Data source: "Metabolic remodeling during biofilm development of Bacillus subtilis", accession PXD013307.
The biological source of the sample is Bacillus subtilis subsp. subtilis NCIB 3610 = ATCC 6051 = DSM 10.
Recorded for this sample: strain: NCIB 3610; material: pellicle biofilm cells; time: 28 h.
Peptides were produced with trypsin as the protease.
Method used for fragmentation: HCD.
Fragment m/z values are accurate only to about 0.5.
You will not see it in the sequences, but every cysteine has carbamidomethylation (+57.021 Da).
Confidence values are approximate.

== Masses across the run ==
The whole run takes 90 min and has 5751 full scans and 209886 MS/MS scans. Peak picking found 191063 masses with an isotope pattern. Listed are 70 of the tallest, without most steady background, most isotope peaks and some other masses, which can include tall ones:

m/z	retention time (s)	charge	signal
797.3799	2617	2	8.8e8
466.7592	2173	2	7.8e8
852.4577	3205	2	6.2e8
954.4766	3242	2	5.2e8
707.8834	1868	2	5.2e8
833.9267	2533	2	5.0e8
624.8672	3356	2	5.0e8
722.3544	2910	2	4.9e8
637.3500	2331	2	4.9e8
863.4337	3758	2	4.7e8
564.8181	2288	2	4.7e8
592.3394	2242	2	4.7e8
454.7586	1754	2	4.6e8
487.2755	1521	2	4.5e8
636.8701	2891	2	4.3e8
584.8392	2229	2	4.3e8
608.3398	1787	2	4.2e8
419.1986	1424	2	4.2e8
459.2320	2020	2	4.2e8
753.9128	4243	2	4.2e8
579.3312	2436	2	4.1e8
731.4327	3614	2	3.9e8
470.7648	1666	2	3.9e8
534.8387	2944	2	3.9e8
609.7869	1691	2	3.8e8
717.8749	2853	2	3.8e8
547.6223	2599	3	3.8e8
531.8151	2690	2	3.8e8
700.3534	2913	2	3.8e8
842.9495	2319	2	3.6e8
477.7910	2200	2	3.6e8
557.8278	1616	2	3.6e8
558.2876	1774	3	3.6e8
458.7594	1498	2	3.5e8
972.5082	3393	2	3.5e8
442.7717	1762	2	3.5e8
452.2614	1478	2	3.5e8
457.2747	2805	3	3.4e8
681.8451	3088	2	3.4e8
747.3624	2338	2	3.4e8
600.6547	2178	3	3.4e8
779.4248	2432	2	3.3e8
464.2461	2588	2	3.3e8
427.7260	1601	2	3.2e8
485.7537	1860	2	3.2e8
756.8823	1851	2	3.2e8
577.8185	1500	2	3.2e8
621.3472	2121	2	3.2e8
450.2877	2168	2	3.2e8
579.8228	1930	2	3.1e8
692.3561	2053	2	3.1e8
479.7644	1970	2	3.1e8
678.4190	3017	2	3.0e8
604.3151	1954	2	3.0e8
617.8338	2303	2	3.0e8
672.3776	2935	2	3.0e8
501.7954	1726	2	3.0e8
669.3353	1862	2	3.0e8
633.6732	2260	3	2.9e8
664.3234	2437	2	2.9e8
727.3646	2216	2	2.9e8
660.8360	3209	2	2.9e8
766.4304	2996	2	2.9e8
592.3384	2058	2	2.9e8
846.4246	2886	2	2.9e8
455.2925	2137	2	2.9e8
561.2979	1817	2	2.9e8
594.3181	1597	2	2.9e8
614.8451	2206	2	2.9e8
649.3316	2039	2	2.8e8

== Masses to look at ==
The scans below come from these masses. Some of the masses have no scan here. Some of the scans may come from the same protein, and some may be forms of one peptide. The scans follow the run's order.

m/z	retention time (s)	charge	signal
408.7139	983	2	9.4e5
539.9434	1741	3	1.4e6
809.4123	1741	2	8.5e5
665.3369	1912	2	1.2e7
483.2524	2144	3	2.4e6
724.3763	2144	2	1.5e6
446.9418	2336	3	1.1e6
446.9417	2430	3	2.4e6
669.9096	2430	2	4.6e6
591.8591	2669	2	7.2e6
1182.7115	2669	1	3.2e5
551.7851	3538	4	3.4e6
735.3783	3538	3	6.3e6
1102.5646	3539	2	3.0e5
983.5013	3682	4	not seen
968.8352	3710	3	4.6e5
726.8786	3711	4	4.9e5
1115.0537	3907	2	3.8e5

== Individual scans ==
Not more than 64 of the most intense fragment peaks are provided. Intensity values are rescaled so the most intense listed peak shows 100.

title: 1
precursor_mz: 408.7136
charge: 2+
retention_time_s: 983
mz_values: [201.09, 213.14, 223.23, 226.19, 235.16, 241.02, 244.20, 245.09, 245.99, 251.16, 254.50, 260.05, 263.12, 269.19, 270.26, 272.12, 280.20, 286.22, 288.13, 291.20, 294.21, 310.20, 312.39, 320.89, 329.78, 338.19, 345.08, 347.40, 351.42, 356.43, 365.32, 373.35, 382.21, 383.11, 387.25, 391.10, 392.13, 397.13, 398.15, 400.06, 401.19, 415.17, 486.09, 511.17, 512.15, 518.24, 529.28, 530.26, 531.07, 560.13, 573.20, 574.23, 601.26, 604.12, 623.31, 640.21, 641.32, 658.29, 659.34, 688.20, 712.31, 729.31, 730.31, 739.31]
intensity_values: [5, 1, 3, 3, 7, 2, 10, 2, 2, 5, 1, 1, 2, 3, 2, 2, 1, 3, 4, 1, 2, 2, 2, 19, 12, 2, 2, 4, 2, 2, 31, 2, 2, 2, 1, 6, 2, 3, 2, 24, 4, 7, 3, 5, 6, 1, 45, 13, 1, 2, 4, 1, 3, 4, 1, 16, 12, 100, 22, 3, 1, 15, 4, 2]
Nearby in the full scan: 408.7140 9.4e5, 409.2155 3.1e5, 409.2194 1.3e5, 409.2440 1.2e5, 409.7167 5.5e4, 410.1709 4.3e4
Peak identities: nothing assigned
Likeliest peptide: unknown

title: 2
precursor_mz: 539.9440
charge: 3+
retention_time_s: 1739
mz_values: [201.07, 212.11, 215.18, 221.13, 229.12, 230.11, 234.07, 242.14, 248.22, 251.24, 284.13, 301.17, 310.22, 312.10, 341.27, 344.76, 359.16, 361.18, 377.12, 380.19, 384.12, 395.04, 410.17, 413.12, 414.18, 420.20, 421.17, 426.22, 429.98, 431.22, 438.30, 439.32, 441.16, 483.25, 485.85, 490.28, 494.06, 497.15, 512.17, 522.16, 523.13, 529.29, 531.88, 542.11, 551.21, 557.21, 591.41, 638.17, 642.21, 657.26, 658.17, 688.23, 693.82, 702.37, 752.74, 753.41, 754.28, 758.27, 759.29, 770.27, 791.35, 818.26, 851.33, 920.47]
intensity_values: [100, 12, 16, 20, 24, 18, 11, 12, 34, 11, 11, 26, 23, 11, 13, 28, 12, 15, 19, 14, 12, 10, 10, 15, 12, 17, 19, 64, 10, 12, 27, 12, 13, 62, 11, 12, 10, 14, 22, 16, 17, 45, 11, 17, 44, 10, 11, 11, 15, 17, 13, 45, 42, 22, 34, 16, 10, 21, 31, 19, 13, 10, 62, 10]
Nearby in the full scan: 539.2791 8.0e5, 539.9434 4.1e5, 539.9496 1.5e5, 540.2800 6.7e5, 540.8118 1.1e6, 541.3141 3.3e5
Peak identities:
y11^3	426.22
y9^2	529.29
y2	248.22
y13^2	752.74
y12^2	702.37
y3	377.12
b2	215.18
y7	791.35
y3-H2O	359.16
y4	490.28
y5	591.41
y8	920.47
Likeliest peptide: ITQSMHESLTIETK
ID confidence: secure
Lower-ranked matches: none

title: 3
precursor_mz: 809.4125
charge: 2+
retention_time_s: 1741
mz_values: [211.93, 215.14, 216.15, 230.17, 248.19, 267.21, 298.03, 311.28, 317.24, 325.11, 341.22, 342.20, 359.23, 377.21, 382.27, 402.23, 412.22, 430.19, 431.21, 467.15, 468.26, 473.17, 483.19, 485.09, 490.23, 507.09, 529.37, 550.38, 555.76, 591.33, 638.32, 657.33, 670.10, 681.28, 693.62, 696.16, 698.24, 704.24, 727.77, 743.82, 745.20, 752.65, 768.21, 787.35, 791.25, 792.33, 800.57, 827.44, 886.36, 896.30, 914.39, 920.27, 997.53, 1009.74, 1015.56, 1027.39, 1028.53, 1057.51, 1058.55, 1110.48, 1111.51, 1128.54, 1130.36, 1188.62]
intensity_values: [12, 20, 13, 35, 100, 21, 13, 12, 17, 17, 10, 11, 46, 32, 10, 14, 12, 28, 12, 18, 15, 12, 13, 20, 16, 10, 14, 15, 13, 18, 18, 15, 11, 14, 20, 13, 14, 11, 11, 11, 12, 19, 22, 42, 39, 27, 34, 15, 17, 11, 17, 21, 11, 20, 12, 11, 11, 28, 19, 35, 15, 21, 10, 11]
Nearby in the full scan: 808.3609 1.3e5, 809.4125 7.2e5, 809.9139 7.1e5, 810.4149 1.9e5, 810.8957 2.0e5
The same neutral mass as scan 2, in a different charge state and at about the same time. Shared peaks include scan 2's b2, y2, y3, y4, y5, y7 and y9^2.
Peak identities:
y2	248.19
y3-H2O	359.23
y7	791.25
y2-H2O	230.17
b10-H2O	1110.48
precursor-H2O^2	800.57
y3	377.21
b4	430.19
y9	1057.51
b10	1128.54
b2	215.14
y9 13C	1058.55
y5	591.33
y11^2	638.32
b3-H2O	325.11
a8	886.36
b8	914.39
y4	490.23
b7	827.44
b6	698.24
b6-NH3	681.28
y9^2	529.37
a4	402.23
b4-H2O	412.22
b9	1027.39
y10	1188.62
b8-H2O	896.30
Likeliest peptide: ITQSMHESLTIETK
ID confidence: secure
Lower-ranked matches: none

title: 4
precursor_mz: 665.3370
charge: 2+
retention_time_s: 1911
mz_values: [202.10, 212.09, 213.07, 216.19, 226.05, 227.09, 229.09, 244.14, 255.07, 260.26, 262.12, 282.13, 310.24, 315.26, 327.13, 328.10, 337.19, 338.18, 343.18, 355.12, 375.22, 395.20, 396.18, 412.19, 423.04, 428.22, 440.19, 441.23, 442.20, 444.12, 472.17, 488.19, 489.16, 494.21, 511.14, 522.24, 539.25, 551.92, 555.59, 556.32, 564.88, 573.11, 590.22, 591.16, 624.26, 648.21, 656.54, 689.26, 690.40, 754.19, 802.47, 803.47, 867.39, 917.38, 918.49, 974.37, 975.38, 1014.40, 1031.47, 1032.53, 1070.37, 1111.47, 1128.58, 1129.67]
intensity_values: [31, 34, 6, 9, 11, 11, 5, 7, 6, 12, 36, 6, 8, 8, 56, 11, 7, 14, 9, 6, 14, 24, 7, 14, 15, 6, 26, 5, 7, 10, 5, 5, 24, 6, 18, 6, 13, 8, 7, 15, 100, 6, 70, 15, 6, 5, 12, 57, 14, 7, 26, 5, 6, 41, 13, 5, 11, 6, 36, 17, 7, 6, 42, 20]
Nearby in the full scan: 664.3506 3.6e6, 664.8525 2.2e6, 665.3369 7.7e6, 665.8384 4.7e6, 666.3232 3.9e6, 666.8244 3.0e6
Peak identities:
y10^2	564.88
y5	590.22
y6	689.26
y10	1128.58
y8	917.38
y2	262.12
y9	1031.47
b2	202.10
y7	802.47
y4	489.16
b4-H2O	395.20
y10 13C	1129.67
b5-NH3	511.14
y9 13C	1032.53
y5 13C	591.16
y3	375.22
y6 13C	690.40
y8 13C	918.49
precursor-H2O^2	656.54
y2-H2O	244.14
b6-NH3	624.26
y10-NH3	1111.47
b3-NH3	282.13
y9-NH3	1014.40
y4-NH3	472.17
y7 13C	803.47
Likeliest peptide: SNPNDLVTNIDK
ID confidence: secure
Lower-ranked matches: none

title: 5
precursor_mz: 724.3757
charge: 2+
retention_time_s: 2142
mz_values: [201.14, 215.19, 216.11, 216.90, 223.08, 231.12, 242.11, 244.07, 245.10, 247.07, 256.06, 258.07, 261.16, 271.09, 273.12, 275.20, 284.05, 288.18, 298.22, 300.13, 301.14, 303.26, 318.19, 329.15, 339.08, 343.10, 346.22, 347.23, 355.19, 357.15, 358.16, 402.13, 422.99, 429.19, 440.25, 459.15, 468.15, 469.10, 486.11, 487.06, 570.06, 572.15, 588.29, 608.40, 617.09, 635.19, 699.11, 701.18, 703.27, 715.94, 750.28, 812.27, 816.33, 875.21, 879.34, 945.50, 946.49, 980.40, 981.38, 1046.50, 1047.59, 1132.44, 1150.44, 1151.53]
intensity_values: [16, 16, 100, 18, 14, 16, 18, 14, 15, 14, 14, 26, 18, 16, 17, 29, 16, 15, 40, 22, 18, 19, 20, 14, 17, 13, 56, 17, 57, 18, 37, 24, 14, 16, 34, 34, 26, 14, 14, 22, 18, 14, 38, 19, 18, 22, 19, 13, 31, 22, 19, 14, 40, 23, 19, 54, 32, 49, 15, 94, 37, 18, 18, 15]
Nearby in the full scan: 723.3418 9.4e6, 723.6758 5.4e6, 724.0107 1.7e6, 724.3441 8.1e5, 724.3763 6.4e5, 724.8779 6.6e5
Peak identities:
b2	216.11
y9	1046.50
y3	346.22
y8	945.50
y7	816.33
y5	588.29
y9 13C	1047.59
y4	459.15
y8 13C	946.49
y6	703.27
y2	275.20
b3	402.13
b4-NH3	486.11
y3-NH3	329.15
Likeliest peptide: TNWTEIDEIAKK
ID confidence: secure
Lower-ranked matches: none

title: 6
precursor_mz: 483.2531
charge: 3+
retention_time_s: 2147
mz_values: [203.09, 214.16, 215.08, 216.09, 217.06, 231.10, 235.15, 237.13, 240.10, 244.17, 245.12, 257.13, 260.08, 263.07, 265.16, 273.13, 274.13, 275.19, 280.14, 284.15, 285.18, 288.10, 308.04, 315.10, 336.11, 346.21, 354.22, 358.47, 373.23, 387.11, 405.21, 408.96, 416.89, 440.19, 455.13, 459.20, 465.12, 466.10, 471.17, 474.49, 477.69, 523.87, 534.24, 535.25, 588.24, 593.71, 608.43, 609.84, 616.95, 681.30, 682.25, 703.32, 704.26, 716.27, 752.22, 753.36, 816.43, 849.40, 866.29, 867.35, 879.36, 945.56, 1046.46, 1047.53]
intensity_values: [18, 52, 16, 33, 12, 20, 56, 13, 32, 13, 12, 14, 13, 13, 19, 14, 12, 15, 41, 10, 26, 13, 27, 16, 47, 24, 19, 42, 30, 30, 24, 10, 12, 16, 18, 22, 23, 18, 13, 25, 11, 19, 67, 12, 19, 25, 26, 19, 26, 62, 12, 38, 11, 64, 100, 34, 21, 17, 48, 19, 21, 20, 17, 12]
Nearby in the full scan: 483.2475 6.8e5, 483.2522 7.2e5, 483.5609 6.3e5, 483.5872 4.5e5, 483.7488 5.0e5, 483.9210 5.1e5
Same neutral mass as scan 5, in a different charge state and at about the same time. The peaks in common include scan 5's y2, y3, y4, y5, y6, y7, y8 and y9.
Peak identities:
y6^3	235.15
y6	703.32
b2	216.09
b6^2	373.23
y10^2	616.95
y3	346.21
y4	459.20
y7	816.43
y8	945.56
y9^2	523.87
y5	588.24
y9	1046.46
y2	275.19
y2-H2O	257.13
y7^3	273.13
y9 13C	1047.53
y6 13C	704.26
y7^2	408.96
Likeliest peptide: TNWTEIDEIAKK
ID confidence: secure
Lower-ranked matches: none

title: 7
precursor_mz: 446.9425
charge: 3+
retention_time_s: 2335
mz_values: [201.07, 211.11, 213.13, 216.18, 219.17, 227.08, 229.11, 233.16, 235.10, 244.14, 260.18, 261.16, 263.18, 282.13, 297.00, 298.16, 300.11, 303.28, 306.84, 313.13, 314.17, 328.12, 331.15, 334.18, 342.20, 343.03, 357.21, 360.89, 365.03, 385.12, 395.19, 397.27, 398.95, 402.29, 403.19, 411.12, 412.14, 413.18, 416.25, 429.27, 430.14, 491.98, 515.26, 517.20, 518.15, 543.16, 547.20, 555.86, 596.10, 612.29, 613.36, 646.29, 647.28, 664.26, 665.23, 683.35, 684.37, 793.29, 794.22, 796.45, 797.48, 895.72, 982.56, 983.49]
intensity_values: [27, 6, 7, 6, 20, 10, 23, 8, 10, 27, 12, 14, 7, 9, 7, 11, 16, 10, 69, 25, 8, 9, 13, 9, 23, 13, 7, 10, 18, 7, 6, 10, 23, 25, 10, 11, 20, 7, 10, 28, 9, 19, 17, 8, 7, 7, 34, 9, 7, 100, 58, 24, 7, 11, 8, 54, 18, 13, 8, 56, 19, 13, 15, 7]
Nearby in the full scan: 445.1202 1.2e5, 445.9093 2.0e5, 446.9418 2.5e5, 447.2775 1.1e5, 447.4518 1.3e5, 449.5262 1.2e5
Peak identities:
y5	612.29
y5^2	306.84
y7	796.45
y6	683.35
a2	201.07
y3	402.29
b2	229.11
y6^2	342.20
y7^2	398.95
y9^2	491.98
y7 13C	797.48
y6 13C	684.37
y4	515.26
y9	982.56
y2	303.28
y10^2	555.86
b3	357.21
b5	543.16
y9 13C	983.49
y3-NH3	385.12
b2-H2O	211.11
Likeliest peptide: IDQSVLAPLVKR
ID confidence: secure
Lower-ranked matches: none

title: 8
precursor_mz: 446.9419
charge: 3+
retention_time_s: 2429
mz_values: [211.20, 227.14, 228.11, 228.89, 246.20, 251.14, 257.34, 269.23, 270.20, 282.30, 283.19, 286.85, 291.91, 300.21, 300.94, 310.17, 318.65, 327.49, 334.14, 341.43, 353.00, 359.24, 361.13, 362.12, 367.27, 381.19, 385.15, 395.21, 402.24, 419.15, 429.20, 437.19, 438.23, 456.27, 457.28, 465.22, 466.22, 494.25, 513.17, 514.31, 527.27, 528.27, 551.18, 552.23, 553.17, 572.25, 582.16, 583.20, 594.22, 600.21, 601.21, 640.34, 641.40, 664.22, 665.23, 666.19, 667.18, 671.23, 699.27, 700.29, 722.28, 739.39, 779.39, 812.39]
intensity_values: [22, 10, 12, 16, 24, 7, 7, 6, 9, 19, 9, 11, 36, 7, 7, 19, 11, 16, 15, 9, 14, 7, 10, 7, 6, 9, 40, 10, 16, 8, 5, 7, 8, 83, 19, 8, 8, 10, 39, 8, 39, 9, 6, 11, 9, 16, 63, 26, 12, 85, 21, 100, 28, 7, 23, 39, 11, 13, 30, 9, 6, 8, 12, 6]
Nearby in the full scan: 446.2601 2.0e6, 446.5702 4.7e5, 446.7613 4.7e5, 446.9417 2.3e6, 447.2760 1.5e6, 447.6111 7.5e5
Peak identities:
y6	640.34
b5	600.21
y4	456.27
b3	385.15
y5	527.27
b4	513.17
b6	699.27
y6 13C	641.40
y2	246.20
b5 13C	601.21
y4 13C	457.28
a5	572.25
y2-H2O	228.11
y5 13C	528.27
b2	270.20
b6 13C	700.29
y4-H2O	438.23
b4 13C	514.31
y7	739.39
y3	359.24
b7	812.39
Likeliest peptide: RIDQSVLAPLVK
ID confidence: secure
Lower-ranked matches: none

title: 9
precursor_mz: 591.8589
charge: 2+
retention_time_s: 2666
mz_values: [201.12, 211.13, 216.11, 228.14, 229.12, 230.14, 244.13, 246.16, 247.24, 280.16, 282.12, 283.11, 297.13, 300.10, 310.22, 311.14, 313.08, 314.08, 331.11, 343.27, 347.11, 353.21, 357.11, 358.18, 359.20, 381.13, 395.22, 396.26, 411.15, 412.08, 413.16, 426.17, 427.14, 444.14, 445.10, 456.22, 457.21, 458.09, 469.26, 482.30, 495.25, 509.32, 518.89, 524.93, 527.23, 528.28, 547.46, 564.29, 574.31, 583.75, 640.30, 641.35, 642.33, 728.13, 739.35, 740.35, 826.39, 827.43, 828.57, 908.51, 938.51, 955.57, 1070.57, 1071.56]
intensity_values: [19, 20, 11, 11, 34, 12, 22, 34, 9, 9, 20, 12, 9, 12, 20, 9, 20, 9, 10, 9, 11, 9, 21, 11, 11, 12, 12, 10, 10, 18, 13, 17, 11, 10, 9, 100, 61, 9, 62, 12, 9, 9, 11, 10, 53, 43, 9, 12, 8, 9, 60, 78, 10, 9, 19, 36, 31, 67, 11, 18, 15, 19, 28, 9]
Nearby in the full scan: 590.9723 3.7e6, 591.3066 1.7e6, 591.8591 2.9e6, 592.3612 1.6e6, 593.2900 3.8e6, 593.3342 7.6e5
Compared with scan 8, the neutral mass is about 156.10 Da lighter. Shared peaks include scan 8's y2, y3, y4, y5, y6 and y7. Shifted by that mass: scan 8's b3 to 229.12 (b2 here), b4 to 357.11 (b3 here), b5 to 444.14 (b4 here).
Peak identities:
y4	456.22
y6	640.30
y5	527.23
b2	229.12
y2	246.16
y8	826.39
b3	357.11
a2	201.12
y7	739.35
b4-H2O	426.17
y2-H2O	228.14
y3	359.20
b4	444.14
Likeliest peptide: IDQSVLAPLVK
ID confidence: secure
Lower-ranked matches: none

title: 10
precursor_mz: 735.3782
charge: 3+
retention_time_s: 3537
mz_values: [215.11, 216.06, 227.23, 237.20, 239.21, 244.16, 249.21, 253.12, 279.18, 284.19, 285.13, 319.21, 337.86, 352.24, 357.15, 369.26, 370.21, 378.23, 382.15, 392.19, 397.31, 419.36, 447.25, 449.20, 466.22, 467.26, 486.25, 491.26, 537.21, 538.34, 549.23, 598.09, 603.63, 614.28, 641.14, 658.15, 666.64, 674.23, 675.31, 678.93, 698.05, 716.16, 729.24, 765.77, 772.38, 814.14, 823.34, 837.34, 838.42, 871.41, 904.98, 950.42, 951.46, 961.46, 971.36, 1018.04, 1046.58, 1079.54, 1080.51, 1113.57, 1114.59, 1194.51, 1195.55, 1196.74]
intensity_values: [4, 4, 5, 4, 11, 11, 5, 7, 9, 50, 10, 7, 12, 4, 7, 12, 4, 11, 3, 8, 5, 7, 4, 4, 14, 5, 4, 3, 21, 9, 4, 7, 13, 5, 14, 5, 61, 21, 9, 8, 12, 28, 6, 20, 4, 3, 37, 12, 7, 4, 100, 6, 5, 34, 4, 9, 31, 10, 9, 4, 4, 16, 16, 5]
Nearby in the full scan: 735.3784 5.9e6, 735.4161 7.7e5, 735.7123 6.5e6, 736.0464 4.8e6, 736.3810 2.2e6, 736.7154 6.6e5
Peak identities:
y11^2	666.64
b3	284.19
y14^2	823.34
y16^2	961.46
y12^2	716.16
y5	537.21
y6	674.23
b13^2 or y13^2	765.77
y10	1194.51
y4	466.22
y16^3	641.14
y15^3	603.63
y7	837.34
y6^2	337.86
a4	369.26
y9	1079.54
y5 13C	538.34
y7 13C	838.42
y3	319.21
y8	950.42
y4 13C	467.26
b4	397.31
y4-NH3	449.20
y2-NH3	215.11
Likeliest peptide: IGLIYDVVHDELYHAFSGR
ID confidence: secure
Lower-ranked matches: none

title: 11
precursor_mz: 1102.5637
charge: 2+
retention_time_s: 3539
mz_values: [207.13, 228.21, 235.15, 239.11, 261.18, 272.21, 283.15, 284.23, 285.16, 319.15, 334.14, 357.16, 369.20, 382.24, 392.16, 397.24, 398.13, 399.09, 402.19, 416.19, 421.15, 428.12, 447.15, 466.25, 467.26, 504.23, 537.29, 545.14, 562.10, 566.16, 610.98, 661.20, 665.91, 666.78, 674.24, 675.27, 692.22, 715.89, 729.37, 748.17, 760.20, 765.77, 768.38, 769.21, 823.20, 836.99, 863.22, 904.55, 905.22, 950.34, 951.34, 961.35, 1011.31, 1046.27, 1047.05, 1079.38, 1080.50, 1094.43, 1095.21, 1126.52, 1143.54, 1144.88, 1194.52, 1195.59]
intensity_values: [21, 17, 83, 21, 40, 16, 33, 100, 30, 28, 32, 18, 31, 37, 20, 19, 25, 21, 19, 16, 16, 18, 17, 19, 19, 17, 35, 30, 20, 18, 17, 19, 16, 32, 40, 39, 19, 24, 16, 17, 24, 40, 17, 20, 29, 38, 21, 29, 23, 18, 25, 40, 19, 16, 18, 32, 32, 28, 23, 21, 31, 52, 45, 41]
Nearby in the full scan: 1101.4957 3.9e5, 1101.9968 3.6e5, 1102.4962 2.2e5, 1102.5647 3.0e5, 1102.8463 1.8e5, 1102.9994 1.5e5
The same neutral mass as scan 10, in a different charge state and at about the same time. Shared peaks include scan 10's y5, y6, y8, y9, y10, y11^2, y12^2 and y16^2.
Peak identities:
b3	284.23
y10	1194.52
y10 13C	1195.59
y6	674.24
y13^2 or b13^2	765.77
y16^2	961.35
y5	537.29
y9	1079.38
y11^2	666.78
a4	369.20
y15^2	904.55
y3	319.15
y12^2	715.89
y4	466.25
b4	397.24
y8	950.34
y18^2	1046.27
Likeliest peptide: IGLIYDVVHDELYHAFSGR
ID confidence: secure
Lower-ranked matches: none

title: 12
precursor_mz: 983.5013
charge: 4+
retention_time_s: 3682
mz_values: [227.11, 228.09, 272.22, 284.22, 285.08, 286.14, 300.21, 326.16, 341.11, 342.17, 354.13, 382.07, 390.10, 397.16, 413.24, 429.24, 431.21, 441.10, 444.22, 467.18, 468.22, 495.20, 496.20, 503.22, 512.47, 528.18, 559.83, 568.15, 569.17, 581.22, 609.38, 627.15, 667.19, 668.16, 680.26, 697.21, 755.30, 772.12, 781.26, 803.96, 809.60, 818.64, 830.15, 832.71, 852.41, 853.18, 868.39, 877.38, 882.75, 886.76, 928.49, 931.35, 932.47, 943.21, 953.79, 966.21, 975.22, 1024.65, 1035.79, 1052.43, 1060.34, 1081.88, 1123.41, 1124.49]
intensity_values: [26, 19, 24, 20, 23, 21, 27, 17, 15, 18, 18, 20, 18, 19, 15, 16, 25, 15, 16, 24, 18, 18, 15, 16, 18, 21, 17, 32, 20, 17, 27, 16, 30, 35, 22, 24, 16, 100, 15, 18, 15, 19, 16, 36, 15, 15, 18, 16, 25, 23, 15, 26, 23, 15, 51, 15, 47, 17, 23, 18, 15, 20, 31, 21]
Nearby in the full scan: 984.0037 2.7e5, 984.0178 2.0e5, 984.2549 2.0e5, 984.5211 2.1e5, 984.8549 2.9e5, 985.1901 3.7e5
Peak identities:
y13^2	772.12
b16^2	832.71
y4	568.15
b11-NH3	1123.41
y5	667.19
y10^2	609.38
b2	227.11
b18^2 or y24^3	931.35
y3	431.21
y17^2	1035.79
y2-H2O or y4^2	285.08
b11-NH3 13C	1124.49
b3	284.22
b15^2	803.96
b19^2	1024.65
b4	413.24
y7	928.49
Likeliest peptide: ILGEEGQGDKIHSLEGVVWIIDPIDGTMNFVHQQR
ID confidence: secure
Lower-ranked matches: none

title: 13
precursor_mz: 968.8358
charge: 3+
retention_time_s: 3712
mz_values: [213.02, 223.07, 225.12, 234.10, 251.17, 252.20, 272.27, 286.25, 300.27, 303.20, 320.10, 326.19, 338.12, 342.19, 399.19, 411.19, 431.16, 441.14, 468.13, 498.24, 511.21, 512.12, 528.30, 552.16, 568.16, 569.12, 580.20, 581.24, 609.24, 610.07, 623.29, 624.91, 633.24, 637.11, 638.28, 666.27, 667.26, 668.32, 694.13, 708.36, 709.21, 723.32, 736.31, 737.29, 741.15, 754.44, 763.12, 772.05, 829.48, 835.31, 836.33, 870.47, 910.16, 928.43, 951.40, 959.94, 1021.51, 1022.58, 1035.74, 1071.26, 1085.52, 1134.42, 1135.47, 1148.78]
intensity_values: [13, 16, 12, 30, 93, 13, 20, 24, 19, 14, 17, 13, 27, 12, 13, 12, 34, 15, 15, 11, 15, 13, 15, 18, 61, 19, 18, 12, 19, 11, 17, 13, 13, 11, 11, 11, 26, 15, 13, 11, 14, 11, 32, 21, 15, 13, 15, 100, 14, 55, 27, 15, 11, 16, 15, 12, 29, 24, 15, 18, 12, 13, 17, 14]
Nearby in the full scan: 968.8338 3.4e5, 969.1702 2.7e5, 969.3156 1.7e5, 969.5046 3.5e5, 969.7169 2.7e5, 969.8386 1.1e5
Relative to scan 12, this peptide measures about 1026.49 Da lighter. The peaks in common include scan 12's y3, y4, y5, y7, y13^2 and y17^2. Shifted by that mass, divided by the ion's charge: that scan's b19^2 to 511.21 (b9^2 here).
Peak identities:
y13^2	772.05
b2	251.17
y4	568.16
b8	835.31
y3	431.16
b7	736.31
b9	1021.51
b8 13C	836.33
b3	338.12
y5	667.26
b9 13C	1022.58
a6 or y10^2	609.24
y4 13C	569.12
b5	580.20
b3-H2O	320.10
y7	928.43
a2	223.07
y17^2	1035.74
y5 13C	668.32
b9^2	511.21
y14^2	829.48
y2	303.20
y19^2 or b10	1134.42
y18^2	1085.52
y12^2	723.32
a7	708.36
Likeliest peptide: IHSLEGVVWIIDPIDGTMNFVHQQR
ID confidence: secure
Lower-ranked matches: none

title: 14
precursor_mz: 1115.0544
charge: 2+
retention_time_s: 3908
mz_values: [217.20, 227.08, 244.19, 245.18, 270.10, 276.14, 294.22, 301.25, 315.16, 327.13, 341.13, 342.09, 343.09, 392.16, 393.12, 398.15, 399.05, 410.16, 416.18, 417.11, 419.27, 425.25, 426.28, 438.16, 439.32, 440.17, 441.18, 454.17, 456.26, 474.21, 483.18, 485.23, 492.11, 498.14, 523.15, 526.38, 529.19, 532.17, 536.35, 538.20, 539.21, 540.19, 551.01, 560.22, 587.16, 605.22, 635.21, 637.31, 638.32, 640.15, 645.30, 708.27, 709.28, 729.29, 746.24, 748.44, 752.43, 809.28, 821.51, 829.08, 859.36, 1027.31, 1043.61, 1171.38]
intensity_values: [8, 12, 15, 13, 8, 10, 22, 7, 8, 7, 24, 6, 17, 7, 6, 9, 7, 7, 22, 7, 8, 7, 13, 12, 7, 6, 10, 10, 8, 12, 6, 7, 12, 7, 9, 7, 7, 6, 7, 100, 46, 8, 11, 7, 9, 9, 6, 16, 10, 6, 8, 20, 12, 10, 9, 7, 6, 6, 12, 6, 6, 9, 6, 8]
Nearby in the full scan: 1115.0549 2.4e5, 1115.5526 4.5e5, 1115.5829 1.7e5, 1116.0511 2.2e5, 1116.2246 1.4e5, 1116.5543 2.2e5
Peak identities:
y4	538.20
y4 13C	539.21
y2	294.22
y6	708.27
b4-H2O	343.09
y5	637.31
b5	492.11
y7	821.51
b5-H2O	474.21
y6 13C	709.28
y3	441.18
y2-H2O or a3	276.14
b6	605.22
b6-H2O	587.16
b8	809.28
Likeliest peptide: ESSGMIFGEENNLIAVPFFK
ID confidence: secure
Lower-ranked matches: none

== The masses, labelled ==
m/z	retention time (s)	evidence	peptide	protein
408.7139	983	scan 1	unknown	-
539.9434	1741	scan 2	ITQSMHESLTIETK	suhB
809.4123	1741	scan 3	ITQSMHESLTIETK	suhB
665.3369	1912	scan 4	SNPNDLVTNIDK	suhB
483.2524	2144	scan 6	TNWTEIDEIAKK	suhB
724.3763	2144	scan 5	TNWTEIDEIAKK	suhB
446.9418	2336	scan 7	IDQSVLAPLVKR	suhB
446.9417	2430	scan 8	RIDQSVLAPLVK	suhB
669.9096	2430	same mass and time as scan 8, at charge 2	RIDQSVLAPLVK	suhB
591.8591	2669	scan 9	IDQSVLAPLVK	suhB
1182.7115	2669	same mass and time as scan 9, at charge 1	IDQSVLAPLVK	suhB
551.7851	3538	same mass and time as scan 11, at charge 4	IGLIYDVVHDELYHAFSGR	suhB
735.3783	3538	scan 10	IGLIYDVVHDELYHAFSGR	suhB
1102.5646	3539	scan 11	IGLIYDVVHDELYHAFSGR	suhB
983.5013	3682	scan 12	ILGEEGQGDKIHSLEGVVWIIDPIDGTMNFVHQQR	suhB
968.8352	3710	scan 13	IHSLEGVVWIIDPIDGTMNFVHQQR	suhB
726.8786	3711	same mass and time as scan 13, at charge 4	IHSLEGVVWIIDPIDGTMNFVHQQR	suhB
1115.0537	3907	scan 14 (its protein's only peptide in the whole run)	ESSGMIFGEENNLIAVPFFK	levD (rests on one peptide)

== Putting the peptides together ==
- Scans 2, 3, 4, 5, 6, 7, 8, 9, 10, 11, 12 and 13: 9 peptides of Inositol-1-monophosphatase (suhB, Q45499). These scans cover residues 2-13, 22-47, 66-100, 116-134 and 168-180 of its 265 residues.